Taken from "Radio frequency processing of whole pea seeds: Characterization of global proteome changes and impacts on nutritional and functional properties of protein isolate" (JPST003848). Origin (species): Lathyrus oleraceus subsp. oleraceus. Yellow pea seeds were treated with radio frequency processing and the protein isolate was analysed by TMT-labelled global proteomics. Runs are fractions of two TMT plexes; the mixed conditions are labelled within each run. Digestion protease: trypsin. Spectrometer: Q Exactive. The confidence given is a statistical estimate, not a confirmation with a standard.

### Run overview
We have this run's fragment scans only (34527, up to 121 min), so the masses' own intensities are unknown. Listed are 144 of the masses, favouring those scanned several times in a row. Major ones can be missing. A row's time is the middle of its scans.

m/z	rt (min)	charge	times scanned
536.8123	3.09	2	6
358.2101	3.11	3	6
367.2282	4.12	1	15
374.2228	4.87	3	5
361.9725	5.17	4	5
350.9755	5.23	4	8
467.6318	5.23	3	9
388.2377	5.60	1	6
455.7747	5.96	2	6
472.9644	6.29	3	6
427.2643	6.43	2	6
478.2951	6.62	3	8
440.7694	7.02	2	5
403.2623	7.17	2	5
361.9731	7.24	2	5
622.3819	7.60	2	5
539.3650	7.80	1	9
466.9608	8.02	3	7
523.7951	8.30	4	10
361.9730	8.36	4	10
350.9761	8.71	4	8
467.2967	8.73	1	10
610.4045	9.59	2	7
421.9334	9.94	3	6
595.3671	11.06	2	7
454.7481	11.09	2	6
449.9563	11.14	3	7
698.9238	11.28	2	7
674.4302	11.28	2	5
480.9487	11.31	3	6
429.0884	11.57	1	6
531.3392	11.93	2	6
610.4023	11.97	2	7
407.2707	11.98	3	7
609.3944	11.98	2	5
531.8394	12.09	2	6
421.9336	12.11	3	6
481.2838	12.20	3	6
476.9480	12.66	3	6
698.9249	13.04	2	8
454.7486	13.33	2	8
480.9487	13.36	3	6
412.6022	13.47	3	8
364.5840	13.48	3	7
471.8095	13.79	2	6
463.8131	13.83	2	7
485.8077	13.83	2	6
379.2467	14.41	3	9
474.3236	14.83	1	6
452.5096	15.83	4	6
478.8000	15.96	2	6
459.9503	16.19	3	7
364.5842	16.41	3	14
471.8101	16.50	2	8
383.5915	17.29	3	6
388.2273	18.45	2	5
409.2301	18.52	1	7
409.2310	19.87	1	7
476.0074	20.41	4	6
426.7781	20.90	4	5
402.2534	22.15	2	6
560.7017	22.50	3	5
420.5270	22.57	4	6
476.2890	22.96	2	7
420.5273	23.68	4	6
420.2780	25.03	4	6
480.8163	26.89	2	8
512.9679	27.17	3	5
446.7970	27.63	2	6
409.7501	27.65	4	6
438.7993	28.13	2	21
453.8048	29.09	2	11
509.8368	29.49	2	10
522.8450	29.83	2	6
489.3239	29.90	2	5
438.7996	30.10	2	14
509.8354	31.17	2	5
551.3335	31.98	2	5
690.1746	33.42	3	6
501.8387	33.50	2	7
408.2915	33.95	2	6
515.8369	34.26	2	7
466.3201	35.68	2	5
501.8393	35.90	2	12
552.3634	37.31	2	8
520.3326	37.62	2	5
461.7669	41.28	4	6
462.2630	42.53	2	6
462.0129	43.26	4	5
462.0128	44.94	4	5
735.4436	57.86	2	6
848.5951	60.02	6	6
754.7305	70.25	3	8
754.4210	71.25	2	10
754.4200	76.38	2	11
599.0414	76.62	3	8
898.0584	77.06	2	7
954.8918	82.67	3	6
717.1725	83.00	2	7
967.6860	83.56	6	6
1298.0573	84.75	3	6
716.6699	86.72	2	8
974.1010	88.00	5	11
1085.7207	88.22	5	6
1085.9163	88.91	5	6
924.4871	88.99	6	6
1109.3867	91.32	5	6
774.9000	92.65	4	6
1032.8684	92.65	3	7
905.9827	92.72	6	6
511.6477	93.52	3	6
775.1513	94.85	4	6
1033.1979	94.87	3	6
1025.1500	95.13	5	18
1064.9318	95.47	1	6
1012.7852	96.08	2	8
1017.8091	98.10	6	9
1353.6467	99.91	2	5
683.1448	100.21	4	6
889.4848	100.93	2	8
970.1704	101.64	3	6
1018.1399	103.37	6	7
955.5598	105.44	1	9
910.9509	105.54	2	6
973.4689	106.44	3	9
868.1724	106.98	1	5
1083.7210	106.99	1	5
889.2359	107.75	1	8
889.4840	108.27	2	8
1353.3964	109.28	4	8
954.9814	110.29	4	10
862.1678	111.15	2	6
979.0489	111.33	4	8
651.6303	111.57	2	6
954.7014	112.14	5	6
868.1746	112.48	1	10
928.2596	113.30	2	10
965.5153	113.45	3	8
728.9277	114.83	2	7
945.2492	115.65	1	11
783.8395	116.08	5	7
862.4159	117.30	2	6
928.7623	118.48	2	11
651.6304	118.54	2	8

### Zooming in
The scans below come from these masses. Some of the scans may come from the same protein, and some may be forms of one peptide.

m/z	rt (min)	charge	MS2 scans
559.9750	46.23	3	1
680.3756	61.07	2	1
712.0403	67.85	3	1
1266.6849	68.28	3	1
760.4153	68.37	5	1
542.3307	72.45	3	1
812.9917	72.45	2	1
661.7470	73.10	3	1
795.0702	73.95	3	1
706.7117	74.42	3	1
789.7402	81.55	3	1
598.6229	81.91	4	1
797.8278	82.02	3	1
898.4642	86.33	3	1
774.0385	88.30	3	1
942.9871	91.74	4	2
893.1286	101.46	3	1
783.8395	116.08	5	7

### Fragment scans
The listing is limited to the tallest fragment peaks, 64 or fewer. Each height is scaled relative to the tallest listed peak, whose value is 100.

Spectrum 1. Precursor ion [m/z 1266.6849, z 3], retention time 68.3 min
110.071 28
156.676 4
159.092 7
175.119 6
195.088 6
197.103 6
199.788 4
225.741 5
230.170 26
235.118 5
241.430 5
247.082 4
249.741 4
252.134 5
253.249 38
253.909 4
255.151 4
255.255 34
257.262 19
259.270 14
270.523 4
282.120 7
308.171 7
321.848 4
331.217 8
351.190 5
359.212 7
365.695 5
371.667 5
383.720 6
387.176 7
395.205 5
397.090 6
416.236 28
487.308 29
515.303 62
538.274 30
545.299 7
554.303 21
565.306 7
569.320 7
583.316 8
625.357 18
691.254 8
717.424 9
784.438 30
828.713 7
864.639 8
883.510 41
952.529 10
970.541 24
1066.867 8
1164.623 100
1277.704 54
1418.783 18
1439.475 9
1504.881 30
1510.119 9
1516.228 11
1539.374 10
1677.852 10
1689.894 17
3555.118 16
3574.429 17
Sequence: [+229.1629]-EGVPTAVSHGLWLNIPDYDAPTQLVK[+229.1629]PHER
Probability correct: 0.90
Labelled peaks: 1164.62 (b10), 515.30 (b3), 1277.70 (b11), 883.51 (b7), 538.27 (y4), 1504.88 (y11), 784.44 (b6), 487.31 (a3), 110.07 (immonium H), 416.24 (b2), 230.17 (intact tag), 970.54 (b8), 554.30 (b9++), 952.53 (b8-H2O), 717.42 (y10++), 331.22 (a1), 159.09 (immonium W), 359.21 (b1), 545.30 (b9-H2O++), 282.12 (int(SHG)), 308.17 (int(HGL)), 175.12 (y1), 195.09 (int(HG)), 395.21 (int(AVSH)), 235.12 (int(PH))

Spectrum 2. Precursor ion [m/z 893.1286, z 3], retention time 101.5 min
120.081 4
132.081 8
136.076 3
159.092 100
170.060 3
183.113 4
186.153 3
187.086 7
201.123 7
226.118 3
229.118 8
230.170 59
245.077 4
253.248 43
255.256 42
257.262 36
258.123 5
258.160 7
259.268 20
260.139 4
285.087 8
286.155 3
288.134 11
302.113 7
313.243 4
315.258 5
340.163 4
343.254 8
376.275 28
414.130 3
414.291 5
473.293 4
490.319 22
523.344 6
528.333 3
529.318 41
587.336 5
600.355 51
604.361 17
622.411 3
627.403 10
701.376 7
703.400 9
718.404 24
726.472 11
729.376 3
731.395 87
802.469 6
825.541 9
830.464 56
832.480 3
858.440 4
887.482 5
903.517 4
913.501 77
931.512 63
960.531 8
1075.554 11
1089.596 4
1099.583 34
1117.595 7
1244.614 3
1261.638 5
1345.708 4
Sequence: [+229.1629]-LADAMVTWVEAWDEINNNK[+229.1629]
Probability correct: 0.99
Labelled peaks: 159.09 (immonium W), 731.40 (b5), 913.50 (b7-H2O), 931.51 (b7), 230.17 (intact tag), 830.46 (b6), 600.36 (b4), 529.32 (b3), 1099.58 (b8-H2O), 376.28 (y1), 718.40 (y4), 490.32 (y2), 604.36 (y3), 1075.55 (y7), 288.13 (int(TW)), 703.40 (a5), 229.12 (int(VE)), 343.25 (b1), 960.53 (y6), 701.38 (y4-NH3), 1117.60 (b8), 258.16 (int(WV-CO)), 201.12 (int(VT)), 302.11 (int(WD)), 802.47 (a6), 587.34 (y3-NH3), 258.12 (int(AW)), 315.26 (a1), 1261.64 (y8), 414.29 (b2), 1089.60 (a8), 260.14 (int(TW-CO)), 245.08 (int(DE)), 903.52 (a7), 473.29 (y2-NH3), 183.11 (int(VT-H2O)), 1345.71 (b10), 286.16 (int(WV)), 1244.61 (y8-NH3)

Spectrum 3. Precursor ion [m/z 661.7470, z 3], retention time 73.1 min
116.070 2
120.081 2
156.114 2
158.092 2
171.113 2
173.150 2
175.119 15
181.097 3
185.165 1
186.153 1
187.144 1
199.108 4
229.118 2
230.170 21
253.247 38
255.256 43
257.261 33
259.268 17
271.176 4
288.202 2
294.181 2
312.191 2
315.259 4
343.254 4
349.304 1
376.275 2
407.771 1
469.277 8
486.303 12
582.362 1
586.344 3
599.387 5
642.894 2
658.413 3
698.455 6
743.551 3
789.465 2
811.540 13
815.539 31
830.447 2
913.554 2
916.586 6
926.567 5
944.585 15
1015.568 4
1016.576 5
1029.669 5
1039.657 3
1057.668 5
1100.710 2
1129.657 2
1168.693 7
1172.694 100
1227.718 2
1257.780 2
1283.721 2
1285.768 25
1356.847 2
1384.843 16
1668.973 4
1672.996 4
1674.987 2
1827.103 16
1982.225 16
Sequence: [+229.1629]-LK[+229.1629]DELDIVIPTIR
Probability correct: 0.99
Labelled peaks: 1172.69 (b6), 815.54 (b3), 1285.77 (b7), 230.17 (intact tag), 1384.84 (b8), 944.59 (b4), 175.12 (y1), 811.54 (y7), 486.30 (y4), 469.28 (y4-NH3), 1168.69 (y10), 916.59 (a4), 698.46 (y6), 926.57 (y8), 1057.67 (b5), 599.39 (y5), 1029.67 (a5), 343.25 (b1), 315.26 (a1), 271.18 (y2-NH3), 199.11 (int(PT)), 181.10 (int(PT-H2O)), 1039.66 (y9), 158.09 (y1-NH3), 1257.78 (a7), 294.18 (int(IPT-H2O)), 1283.72 (y11), 171.11 (int(PT-CO)), 1356.85 (a8), 288.20 (y2), 312.19 (int(IPT)), 229.12 (int(LD)), 582.36 (y5-NH3)

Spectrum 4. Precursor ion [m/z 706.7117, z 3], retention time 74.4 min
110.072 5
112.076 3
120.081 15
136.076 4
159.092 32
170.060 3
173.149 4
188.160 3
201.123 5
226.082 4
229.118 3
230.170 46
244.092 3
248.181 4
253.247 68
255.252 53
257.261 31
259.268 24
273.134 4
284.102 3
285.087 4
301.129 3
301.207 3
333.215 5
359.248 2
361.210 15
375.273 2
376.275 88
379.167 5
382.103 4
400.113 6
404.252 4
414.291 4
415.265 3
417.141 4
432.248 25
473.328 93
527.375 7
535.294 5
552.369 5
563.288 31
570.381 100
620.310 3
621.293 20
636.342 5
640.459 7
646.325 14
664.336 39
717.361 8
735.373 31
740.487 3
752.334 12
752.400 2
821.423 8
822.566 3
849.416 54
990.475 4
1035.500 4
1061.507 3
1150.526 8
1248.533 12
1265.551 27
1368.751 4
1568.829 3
Sequence: [+229.1629]-MAMTANWDDIGIPPK[+229.1629]
Probability correct: 0.99
Labelled peaks: 570.38 (y3), 473.33 (y2), 376.28 (y1), 849.42 (b6), 230.17 (intact tag), 664.34 (b4), 159.09 (immonium W), 735.37 (b5), 563.29 (b3), 1265.55 (b9), 432.25 (b2), 361.21 (b1), 646.33 (b4-H2O), 1248.53 (b9-NH3), 1150.53 (b8), 717.36 (b5-H2O), 821.42 (a6), 201.12 (int(DI-CO)), 333.22 (a1), 535.29 (a3), 552.37 (y3-H2O), 636.34 (a4), 404.25 (a2), 1035.50 (b7), 417.14 (int(WDD)), 273.13 (int(NW-CO)), 301.13 (int(NW)), 229.12 (int(DI)), 740.49 (y5), 359.25 (y1-NH3)

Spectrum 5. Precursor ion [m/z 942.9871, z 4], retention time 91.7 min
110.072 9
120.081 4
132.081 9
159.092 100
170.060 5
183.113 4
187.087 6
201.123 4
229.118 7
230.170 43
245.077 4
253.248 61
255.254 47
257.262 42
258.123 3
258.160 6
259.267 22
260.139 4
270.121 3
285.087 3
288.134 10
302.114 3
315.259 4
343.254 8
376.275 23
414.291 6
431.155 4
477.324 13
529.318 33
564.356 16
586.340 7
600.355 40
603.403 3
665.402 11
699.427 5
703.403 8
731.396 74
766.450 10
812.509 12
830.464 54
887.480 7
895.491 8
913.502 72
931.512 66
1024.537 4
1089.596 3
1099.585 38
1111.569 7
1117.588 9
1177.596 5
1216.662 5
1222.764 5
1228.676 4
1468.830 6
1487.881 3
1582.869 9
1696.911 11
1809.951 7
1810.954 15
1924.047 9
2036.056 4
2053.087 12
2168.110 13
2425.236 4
Sequence: no peptide assigned

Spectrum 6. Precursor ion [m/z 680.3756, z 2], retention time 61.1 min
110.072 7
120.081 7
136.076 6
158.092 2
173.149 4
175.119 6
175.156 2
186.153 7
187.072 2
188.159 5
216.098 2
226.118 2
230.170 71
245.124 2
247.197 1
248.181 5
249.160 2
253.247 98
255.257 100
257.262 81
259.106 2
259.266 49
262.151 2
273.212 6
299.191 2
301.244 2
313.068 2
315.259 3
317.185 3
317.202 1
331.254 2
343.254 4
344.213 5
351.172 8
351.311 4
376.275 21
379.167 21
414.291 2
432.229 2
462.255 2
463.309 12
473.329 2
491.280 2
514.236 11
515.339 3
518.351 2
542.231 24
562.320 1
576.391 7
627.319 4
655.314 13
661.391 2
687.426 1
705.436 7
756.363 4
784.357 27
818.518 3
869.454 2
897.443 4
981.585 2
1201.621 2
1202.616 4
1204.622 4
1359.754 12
Sequence: [+229.1629]-C[+45.9877]YIELSK[+229.1629]
Probability correct: 0.85
Other candidates: [+229.1629]-C[+45.9877]YLELSK[+229.1629] - 0.05
Leucine and isoleucine cannot be told apart here.
Labelled peaks for the leading candidate: 230.17 (intact tag), 784.36 (b4), 542.23 (b2), 379.17 (b1), 376.28 (y1), 655.31 (b3), 463.31 (y2), 514.24 (a2), 351.17 (a1), 705.44 (y4), 576.39 (y3), 136.08 (immonium Y), 344.21 (y4-H2O++), 627.32 (a3), 897.44 (b5), 756.36 (a4), 818.52 (y5), 981.59 (y6), 687.43 (y4-H2O)

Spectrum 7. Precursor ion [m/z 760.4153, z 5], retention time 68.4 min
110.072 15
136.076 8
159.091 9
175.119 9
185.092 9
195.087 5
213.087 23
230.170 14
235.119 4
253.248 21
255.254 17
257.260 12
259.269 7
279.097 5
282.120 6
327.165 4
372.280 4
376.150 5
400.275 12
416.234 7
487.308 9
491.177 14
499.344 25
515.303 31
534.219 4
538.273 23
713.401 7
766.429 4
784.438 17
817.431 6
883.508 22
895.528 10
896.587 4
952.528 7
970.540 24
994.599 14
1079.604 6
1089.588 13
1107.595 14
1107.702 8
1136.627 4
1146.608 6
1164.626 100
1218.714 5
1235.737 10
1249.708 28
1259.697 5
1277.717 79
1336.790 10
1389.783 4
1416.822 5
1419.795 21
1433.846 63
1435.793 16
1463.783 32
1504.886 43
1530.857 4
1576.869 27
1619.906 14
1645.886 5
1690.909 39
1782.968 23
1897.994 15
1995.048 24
Same neutral mass as scan 1, at another charge and at about the same time. The peaks in common include that scan's b3, b6, b7, b8, b10, y1, y4 and y11.
Sequence: [+229.1629]-EGVPTAVSHGLWLNIPDYDAPTQLVK[+229.1629]PHER
Probability correct: 0.99
Labelled peaks: 1164.63 (b10), 1433.85 (y10), 1504.89 (y11), 1690.91 (b14), 1463.78 (b12), 515.30 (b3), 1576.87 (b13), 970.54 (b8), 1995.05 (y15), 213.09 (int(PD)), 538.27 (y4), 1782.97 (y13), 883.51 (b7), 784.44 (b6), 1435.79 (a12), 1897.99 (y14), 110.07 (immonium H), 1107.60 (b9), 230.17 (intact tag), 994.60 (y6), 1619.91 (y12), 491.18 (int(PDYD)), 1089.59 (b9-H2O), 1336.79 (y9), 1235.74 (y8), 895.53 (y5), 487.31 (a3), 185.09 (int(PD-CO)), 175.12 (y1), 159.09 (immonium W), 136.08 (immonium Y), 952.53 (b8-H2O), 713.40 (b5), 416.23 (b2), 282.12 (int(SHG)), 1079.60 (a9), 1146.61 (b10-H2O), 1416.82 (y10-NH3), 1259.70 (b11-H2O), 376.15 (int(PDY)), 279.10 (int(DY)), 1218.71 (y8-NH3), 195.09 (int(HG)), 235.12 (int(PH)), 766.43 (b6-H2O), 1136.63 (a10), 327.17 (int(PTQ))

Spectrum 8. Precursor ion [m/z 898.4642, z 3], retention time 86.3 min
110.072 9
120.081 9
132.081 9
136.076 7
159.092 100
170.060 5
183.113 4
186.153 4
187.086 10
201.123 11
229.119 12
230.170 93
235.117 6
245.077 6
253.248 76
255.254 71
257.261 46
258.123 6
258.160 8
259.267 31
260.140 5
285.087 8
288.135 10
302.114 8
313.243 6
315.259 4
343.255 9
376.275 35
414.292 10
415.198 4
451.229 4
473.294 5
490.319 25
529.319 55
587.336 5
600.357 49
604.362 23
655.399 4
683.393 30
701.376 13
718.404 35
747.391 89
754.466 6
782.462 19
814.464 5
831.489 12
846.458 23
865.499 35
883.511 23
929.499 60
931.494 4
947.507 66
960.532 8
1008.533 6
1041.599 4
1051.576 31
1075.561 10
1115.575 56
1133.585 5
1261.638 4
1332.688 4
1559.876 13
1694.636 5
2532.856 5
Compared with scan 2, the neutral mass is about 16.01 Da heavier. Recurring here: scan 2's b4, y1, y2, y3, y4, y6, y7 and y8. Shifted by that mass: that scan's b5 to 747.39, b6 to 846.46, b7 to 947.51, b8 to 1133.59.
Sequence: [+229.1629]-LADAM[+15.9949]VTWVEAWDEINNNK[+229.1629]
Probability correct: 0.99
Labelled peaks: 159.09 (immonium W), 230.17 (intact tag), 747.39 (b5), 947.51 (b7), 929.50 (b7-H2O), 1115.58 (b8-H2O), 529.32 (b3), 600.36 (b4), 718.40 (y4), 376.28 (y1), 683.39 (b5-CH4SO), 490.32 (y2), 846.46 (b6), 883.51 (b7-CH4SO), 604.36 (y3), 782.46 (b6-CH4SO), 701.38 (y4-NH3), 831.49 (y5), 229.12 (int(VE)), 201.12 (int(VT)), 1075.56 (y7), 414.29 (b2), 288.14 (int(TW)), 343.26 (b1), 960.53 (y6), 302.11 (int(WD)), 258.12 (int(AW)), 245.08 (int(DE)), 260.14 (int(TW-CO)), 814.46 (y5-NH3), 587.34 (y3-NH3), 473.29 (y2-NH3), 1133.59 (b8), 315.26 (a1), 183.11 (int(VT-H2O)), 1261.64 (y8), 415.20 (int(WVE))

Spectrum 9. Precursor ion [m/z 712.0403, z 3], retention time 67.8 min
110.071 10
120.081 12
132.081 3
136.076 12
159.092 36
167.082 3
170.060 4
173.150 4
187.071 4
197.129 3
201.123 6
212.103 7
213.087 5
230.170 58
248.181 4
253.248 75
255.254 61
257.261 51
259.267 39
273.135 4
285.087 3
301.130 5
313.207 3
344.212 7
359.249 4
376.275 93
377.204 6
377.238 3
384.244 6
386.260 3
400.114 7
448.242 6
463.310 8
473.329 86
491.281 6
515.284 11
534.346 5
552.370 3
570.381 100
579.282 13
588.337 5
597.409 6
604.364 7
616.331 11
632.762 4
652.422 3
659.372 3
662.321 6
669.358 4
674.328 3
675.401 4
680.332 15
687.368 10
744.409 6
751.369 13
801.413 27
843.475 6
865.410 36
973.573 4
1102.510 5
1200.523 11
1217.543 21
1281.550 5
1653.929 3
Against scan 4, the neutral mass is about 15.99 Da heavier. The peaks in common include scan 4's y1, y2 and y3. Shifted by that mass: scan 4's b1 to 377.20, b2 to 448.24, b3 to 579.28, b4 to 680.33, b5 to 751.37.
Sequence: [+229.1629]-M[+15.9949]AMTANWDDIGIPPK[+229.1629]
Probability correct: 0.99
Labelled peaks: 570.38 (y3), 376.28 (y1), 473.33 (y2), 230.17 (intact tag), 865.41 (b6), 159.09 (immonium W), 801.41 (b6-CH4SO), 1217.54 (b9-CH4SO), 680.33 (b4), 751.37 (b5), 579.28 (b3), 616.33 (b4-CH4SO), 515.28 (b3-CH4SO), 687.37 (b5-CH4SO), 377.20 (b1), 662.32 (b4-H2O), 384.24 (b2-CH4SO), 448.24 (b2), 1281.55 (b9), 301.13 (int(NW)), 273.14 (int(NW-CO)), 359.25 (y1-NH3), 552.37 (y3-H2O)

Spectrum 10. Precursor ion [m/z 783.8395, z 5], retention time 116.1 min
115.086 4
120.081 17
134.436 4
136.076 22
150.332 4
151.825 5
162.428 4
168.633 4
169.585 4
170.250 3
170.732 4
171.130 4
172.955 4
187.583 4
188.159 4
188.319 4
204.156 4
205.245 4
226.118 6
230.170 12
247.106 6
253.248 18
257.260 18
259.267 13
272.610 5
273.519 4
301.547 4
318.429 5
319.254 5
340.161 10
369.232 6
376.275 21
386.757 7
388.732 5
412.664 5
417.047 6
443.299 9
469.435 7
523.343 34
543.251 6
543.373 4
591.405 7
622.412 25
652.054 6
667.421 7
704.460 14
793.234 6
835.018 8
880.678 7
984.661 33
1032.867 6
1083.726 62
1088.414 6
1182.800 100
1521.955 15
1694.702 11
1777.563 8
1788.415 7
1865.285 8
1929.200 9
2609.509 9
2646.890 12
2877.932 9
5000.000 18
Sequence: not identified

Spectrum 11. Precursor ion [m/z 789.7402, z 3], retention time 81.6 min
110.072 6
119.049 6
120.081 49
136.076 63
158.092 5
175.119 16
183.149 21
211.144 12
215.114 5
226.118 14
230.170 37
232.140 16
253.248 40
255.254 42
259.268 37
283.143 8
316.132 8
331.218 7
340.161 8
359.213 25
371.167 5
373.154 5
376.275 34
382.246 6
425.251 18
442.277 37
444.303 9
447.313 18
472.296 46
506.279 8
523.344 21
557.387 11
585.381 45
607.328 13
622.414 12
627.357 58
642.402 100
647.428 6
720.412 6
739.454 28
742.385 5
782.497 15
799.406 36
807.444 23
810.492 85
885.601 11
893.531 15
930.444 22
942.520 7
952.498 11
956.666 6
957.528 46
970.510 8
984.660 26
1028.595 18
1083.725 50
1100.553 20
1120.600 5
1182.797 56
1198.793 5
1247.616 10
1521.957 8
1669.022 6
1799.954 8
Sequence: [+229.1629]-ELIGPAM[+15.9949]YFGLMGDGQPIGR
Probability correct: 0.99
Labelled peaks: 642.40 (b4), 810.49 (b6), 136.08 (immonium Y), 627.36 (y6), 120.08 (immonium F), 957.53 (b7), 472.30 (b2), 585.38 (b3), 442.28 (y4), 230.17 (intact tag), 799.41 (y8), 739.45 (b5), 359.21 (b1), 930.44 (y9), 183.15 (int(PI-CO)), 1100.55 (y11), 425.25 (y4-NH3), 175.12 (y1), 232.14 (y2), 782.50 (a6), 893.53 (b7-CH4SO), 226.12 (int(QP)), 211.14 (int(PI)), 557.39 (a3), 1247.62 (y12), 444.30 (a2), 316.13 (int(PAM[+15.9949])), 331.22 (a1), 742.39 (y7), 1120.60 (b8), 158.09 (y1-NH3), 215.11 (y2-NH3), 373.15 (int(GPAM[+15.9949]))
Probably co-isolated: [+229.1629]-FETLSYLPPLSDESIAK[+229.1629] (3+, m/z 790.11): 376.28 (y1), 447.31 (y2), 506.28 (b2), 607.33 (b3), 647.43 (y4), 720.41 (b4), 807.44 (b5), 970.51 (b6)

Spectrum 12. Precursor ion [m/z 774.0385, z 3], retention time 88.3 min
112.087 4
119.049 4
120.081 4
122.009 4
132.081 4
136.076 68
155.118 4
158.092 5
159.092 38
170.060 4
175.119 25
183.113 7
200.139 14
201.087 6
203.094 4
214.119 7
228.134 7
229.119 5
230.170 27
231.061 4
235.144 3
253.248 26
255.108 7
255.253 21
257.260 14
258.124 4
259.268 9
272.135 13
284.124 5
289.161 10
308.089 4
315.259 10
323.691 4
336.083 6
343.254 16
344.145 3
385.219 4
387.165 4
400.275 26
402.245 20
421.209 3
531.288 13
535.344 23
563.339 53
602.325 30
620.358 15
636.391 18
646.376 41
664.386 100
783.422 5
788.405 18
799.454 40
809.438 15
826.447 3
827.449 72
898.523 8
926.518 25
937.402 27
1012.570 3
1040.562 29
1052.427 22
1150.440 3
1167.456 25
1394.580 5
Sequence: [+229.1629]-LGYTYVNIDDC[+45.9877]WAELNR
Probability correct: 0.90
Labelled peaks: 664.39 (b4), 827.45 (b5), 136.08 (immonium Y), 563.34 (b3), 646.38 (b4-H2O), 799.45 (a5), 159.09 (immonium W), 602.33 (y5), 1040.56 (b7), 230.17 (intact tag), 937.40 (y7), 400.28 (b2), 926.52 (b6), 175.12 (y1), 1167.46 (y9), 535.34 (a3), 1052.43 (y8), 402.25 (y3), 788.41 (y6), 636.39 (a4), 343.25 (b1), 809.44 (b5-H2O), 200.14 (int(NI-CO)), 531.29 (y4), 272.14 (y2-NH3), 289.16 (y2), 315.26 (a1), 898.52 (a6), 214.12 (int(VN)), 228.13 (int(NI)), 336.08 (int(C[+45.9877]W)), 201.09 (int(AE)), 1394.58 (y11), 158.09 (y1-NH3), 229.12 (int(ID)), 231.06 (int(DD)), 385.22 (y3-NH3), 387.17 (int(WAE)), 112.09 (immonium R-NH3), 308.09 (int(C[+45.9877]W-CO)), 258.12 (int(WA)), 1012.57 (a7), 344.15 (int(IDD))

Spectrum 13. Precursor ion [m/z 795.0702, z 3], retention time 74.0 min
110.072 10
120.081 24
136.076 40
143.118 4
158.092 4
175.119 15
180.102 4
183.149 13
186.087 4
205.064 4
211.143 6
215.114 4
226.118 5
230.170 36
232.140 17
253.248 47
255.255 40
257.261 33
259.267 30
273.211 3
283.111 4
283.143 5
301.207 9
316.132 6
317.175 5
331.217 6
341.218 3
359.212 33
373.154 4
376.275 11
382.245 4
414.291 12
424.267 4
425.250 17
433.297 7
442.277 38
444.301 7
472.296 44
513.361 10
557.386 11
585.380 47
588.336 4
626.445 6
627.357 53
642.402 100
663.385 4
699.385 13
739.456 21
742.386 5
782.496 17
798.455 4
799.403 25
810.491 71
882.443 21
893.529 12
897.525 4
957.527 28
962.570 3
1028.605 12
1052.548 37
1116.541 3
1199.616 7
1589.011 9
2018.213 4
Against scan 11, the neutral mass is about 15.99 Da heavier. Shared peaks include scan 11's b6, b7, y1, y2, y4, y6, y7 and y8. Shifted by that mass: scan 11's y11 to 1116.54.
Sequence: [+229.1629]-ELIGPAM[+15.9949]YFGLM[+15.9949]GDGQPIGR
Probability correct: 0.99
Labelled peaks: 642.40 (b4), 810.49 (b6), 627.36 (y6), 585.38 (b3), 472.30 (b2), 136.08 (immonium Y), 442.28 (y4), 1052.55 (y11-CH4SO), 230.17 (intact tag), 359.21 (b1), 957.53 (b7), 799.40 (y8), 120.08 (immonium F), 882.44 (y9-CH4SO), 739.46 (b5), 425.25 (y4-NH3), 782.50 (a6), 232.14 (y2), 175.12 (y1), 183.15 (int(PI-CO)), 893.53 (b7-CH4SO), 557.39 (a3), 444.30 (a2), 1199.62 (y12-CH4SO), 211.14 (int(PI)), 331.22 (a1), 316.13 (int(PAM[+15.9949])), 226.12 (int(QP)), 742.39 (y7), 205.06 (int(M[+15.9949]G)), 158.09 (y1-NH3), 215.11 (y2-NH3), 424.27 (y4-H2O), 373.15 (int(GPAM[+15.9949])), 186.09 (int(GQ)), 1116.54 (y11)
Probably co-isolated: [+229.1629]-AIVIVTVTEGK[+229.1629] (2+, m/z 794.51): 376.28 (y1), 414.29 (b2), 433.30 (y2), 513.36 (b3), 626.45 (b4), 663.39 (y4), 962.57 (y7)

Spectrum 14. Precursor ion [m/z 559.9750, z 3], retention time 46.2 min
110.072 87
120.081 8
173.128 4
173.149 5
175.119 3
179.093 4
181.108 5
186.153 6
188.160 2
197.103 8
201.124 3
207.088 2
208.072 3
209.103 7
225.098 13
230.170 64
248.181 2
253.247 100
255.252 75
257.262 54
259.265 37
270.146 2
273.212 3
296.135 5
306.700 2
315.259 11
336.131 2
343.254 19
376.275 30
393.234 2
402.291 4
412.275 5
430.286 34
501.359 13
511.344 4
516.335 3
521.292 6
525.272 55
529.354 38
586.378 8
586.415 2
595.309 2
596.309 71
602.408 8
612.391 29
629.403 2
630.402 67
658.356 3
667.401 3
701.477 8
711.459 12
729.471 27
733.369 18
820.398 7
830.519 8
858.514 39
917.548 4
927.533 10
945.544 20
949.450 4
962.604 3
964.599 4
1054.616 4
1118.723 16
Sequence: [+229.1629]-LSVTVESHAC[+45.9877]K[+229.1629]
Probability correct: 0.90
Labelled peaks: 110.07 (immonium H), 596.31 (y3), 630.40 (b4), 230.17 (intact tag), 525.27 (y2), 858.51 (b6), 529.35 (b3), 430.29 (b2), 376.28 (y1), 612.39 (b4-H2O), 729.47 (b5), 945.54 (b7), 343.25 (b1), 733.37 (y4), 225.10 (int(SH)), 501.36 (a3), 711.46 (b5-H2O), 315.26 (a1), 927.53 (b7-H2O), 602.41 (a4), 701.48 (a5), 197.10 (int(SH-CO)), 830.52 (a6), 209.10 (int(HA)), 820.40 (y5), 181.11 (int(HA-CO)), 296.14 (int(SHA)), 412.28 (b2-H2O), 917.55 (a7), 511.34 (b3-H2O), 949.45 (y6), 173.13 (int(VT-CO)), 402.29 (a2), 201.12 (int(VT)), 207.09 (int(SH-H2O))

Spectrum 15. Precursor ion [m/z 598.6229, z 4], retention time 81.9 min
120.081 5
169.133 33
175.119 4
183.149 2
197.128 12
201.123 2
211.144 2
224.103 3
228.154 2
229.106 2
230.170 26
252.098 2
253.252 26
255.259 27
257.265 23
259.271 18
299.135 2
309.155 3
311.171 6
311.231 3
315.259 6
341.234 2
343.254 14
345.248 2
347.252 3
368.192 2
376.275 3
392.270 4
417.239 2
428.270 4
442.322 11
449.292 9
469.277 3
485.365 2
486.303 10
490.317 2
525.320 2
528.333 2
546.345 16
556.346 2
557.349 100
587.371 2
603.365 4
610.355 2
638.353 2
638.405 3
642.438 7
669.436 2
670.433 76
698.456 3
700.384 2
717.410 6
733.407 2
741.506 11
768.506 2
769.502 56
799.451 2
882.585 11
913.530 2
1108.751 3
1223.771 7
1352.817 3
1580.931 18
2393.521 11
Relative to scan 3, this peptide measures about 408.24 Da heavier. Shared peaks include scan 3's y1, y4 and y6. Shifted by that mass: that scan's b3 to 1223.77 (b7 here), b4 to 1352.82 (b8 here), b6 to 1580.93 (b10 here).
Sequence: [+229.1629]-PTPLLK[+229.1629]DELDIVIPTIR
Probability correct: 0.90
Labelled peaks: 230.17 (intact tag), 1580.93 (b10), 486.30 (y4), 1223.77 (b7), 428.27 (b2), 175.12 (y1), 1352.82 (b8), 469.28 (y4-NH3), 1108.75 (b6), 698.46 (y6), 638.41 (b4), 525.32 (b3)

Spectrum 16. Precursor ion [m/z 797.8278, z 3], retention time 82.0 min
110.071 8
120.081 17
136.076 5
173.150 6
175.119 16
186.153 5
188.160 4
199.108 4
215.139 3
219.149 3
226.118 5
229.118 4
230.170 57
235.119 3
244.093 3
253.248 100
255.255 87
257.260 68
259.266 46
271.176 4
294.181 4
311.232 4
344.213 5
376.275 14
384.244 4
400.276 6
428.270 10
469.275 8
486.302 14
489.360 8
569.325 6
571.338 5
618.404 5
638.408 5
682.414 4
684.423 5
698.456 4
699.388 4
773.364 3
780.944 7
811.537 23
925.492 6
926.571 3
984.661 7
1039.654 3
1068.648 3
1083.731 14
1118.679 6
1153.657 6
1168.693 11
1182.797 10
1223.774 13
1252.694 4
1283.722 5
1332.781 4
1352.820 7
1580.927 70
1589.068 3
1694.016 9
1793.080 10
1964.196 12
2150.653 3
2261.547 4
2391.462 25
Same neutral mass as scan 15, at another charge and at about the same time. Recurring here: that scan's b2, b4, b7, b8, b10, y1, y4 and y6.
Sequence: [+229.1629]-PTPLLK[+229.1629]DELDIVIPTIR
Probability correct: 0.99
Labelled peaks: 1580.93 (b10), 230.17 (intact tag), 2391.46 (p), 811.54 (y7), 175.12 (y1), 486.30 (y4), 1223.77 (b7), 1964.20 (y15), 1168.69 (y10), 428.27 (b2), 1793.08 (b12), 1694.02 (b11), 469.28 (y4-NH3), 1352.82 (b8), 400.28 (a2), 638.41 (b4), 1283.72 (y11), 698.46 (y6), 271.18 (y2-NH3), 926.57 (y8), 1039.65 (y9)

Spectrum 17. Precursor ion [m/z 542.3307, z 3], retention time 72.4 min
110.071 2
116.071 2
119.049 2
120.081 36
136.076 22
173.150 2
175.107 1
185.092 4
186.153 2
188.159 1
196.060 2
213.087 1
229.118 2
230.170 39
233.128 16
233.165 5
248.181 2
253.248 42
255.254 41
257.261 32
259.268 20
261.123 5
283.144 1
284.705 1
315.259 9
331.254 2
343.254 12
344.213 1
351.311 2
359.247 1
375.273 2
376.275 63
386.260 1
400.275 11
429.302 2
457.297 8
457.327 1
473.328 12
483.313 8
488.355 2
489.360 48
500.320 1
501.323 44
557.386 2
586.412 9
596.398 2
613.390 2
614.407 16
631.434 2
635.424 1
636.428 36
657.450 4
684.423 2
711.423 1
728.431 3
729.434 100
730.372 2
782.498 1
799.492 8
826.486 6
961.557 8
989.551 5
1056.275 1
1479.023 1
Sequence: [+229.1629]-LGTIDPYFIK[+229.1629]
Probability correct: 0.99
Labelled peaks: 729.43 (b5), 376.28 (y1), 489.36 (y2), 501.32 (b3), 230.17 (intact tag), 636.43 (y3), 120.08 (immonium F), 136.08 (immonium Y), 233.13 (int(PY-CO)), 614.41 (b4), 343.25 (b1), 473.33 (a3), 400.28 (b2), 586.41 (a4), 315.26 (a1), 483.31 (b3-H2O), 799.49 (y4), 961.56 (a7), 826.49 (b6), 261.12 (int(PY)), 989.55 (b7), 185.09 (int(DP-CO)), 229.12 (int(ID)), 596.40 (b4-H2O), 711.42 (b5-H2O), 359.25 (y1-NH3), 213.09 (int(DP))

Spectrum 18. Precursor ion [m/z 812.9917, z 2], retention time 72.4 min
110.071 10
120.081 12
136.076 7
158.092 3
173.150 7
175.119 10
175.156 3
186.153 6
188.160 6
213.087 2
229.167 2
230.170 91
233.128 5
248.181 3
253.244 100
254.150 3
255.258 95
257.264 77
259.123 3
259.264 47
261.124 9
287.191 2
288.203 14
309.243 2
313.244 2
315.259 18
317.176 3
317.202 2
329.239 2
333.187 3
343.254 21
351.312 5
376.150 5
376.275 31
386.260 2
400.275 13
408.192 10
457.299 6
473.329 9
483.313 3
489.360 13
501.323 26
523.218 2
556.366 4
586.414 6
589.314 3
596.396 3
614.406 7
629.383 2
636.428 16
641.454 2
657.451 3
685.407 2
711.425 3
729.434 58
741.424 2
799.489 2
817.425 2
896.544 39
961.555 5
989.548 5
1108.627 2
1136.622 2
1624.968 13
The same neutral mass as scan 17, at another charge and at about the same time. Recurring here: that scan's b3, b4, b5, b7, y1, y2, y3 and y4.
Sequence: [+229.1629]-LGTIDPYFIK[+229.1629]
Probability correct: 0.99
Labelled peaks: 230.17 (intact tag), 729.43 (b5), 896.54 (y5), 376.28 (y1), 501.32 (b3), 343.25 (b1), 315.26 (a1), 636.43 (y3), 489.36 (y2), 400.28 (b2), 1624.97 (p), 120.08 (immonium F), 408.19 (int(PYF)), 473.33 (a3), 136.08 (immonium Y), 614.41 (b4), 586.41 (a4), 989.55 (b7), 376.15 (int(DPY)), 961.56 (a7), 711.43 (b5-H2O), 596.40 (b4-H2O), 483.31 (b3-H2O), 1136.62 (b8), 523.22 (int(DPYF)), 1108.63 (a8), 799.49 (y4)

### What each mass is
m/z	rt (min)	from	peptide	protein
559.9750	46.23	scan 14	[+229.1629]-LSVTVESHAC[+45.9877]K[+229.1629]	Alpha-galactosidase (A0A9D4XZU2)
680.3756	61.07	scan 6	[+229.1629]-C[+45.9877]YIELSK[+229.1629]	UPTG
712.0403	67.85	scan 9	[+229.1629]-M[+15.9949]AMTANWDDIGIPPK[+229.1629]	Alpha-galactosidase (A0A9D4XZU2)
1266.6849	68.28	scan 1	[+229.1629]-EGVPTAVSHGLWLNIPDYDAPTQLVK[+229.1629]PHER	UPTG
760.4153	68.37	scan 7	[+229.1629]-EGVPTAVSHGLWLNIPDYDAPTQLVK[+229.1629]PHER	UPTG
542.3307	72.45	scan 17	[+229.1629]-LGTIDPYFIK[+229.1629]	UPTG
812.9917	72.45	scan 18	[+229.1629]-LGTIDPYFIK[+229.1629]	UPTG
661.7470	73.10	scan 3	[+229.1629]-LK[+229.1629]DELDIVIPTIR	UPTG
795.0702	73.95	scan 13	[+229.1629]-ELIGPAM[+15.9949]YFGLM[+15.9949]GDGQPIGR	UPTG
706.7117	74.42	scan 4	[+229.1629]-MAMTANWDDIGIPPK[+229.1629]	Alpha-galactosidase (A0A9D4XZU2)
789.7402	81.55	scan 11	[+229.1629]-ELIGPAM[+15.9949]YFGLMGDGQPIGR	UPTG
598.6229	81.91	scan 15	[+229.1629]-PTPLLK[+229.1629]DELDIVIPTIR	UPTG
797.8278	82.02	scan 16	[+229.1629]-PTPLLK[+229.1629]DELDIVIPTIR	UPTG
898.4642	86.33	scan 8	[+229.1629]-LADAM[+15.9949]VTWVEAWDEINNNK[+229.1629]	UPTG
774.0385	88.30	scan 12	[+229.1629]-LGYTYVNIDDC[+45.9877]WAELNR	Alpha-galactosidase (A0A9D4XZU2)
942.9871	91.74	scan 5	unknown	-
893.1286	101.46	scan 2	[+229.1629]-LADAMVTWVEAWDEINNNK[+229.1629]	UPTG
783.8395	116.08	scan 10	unknown	-

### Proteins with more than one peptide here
- Scans 1, 2, 3, 6, 7, 8, 11, 13, 15, 16, 17 and 18: 7 peptides of Probable UDP-arabinopyranose mutase 1 (UPTG, O04300). These scans cover residues 7-23, 159-188, 217-236, 308-314 and 320-348 of its 364 residues.
- Scans 4, 9, 12 and 14: 3 peptides of Alpha-galactosidase (KIW84_033899, A0A9D4XZU2). These scans cover residues 83-99, 351-365 and 387-397 of its 405 residues.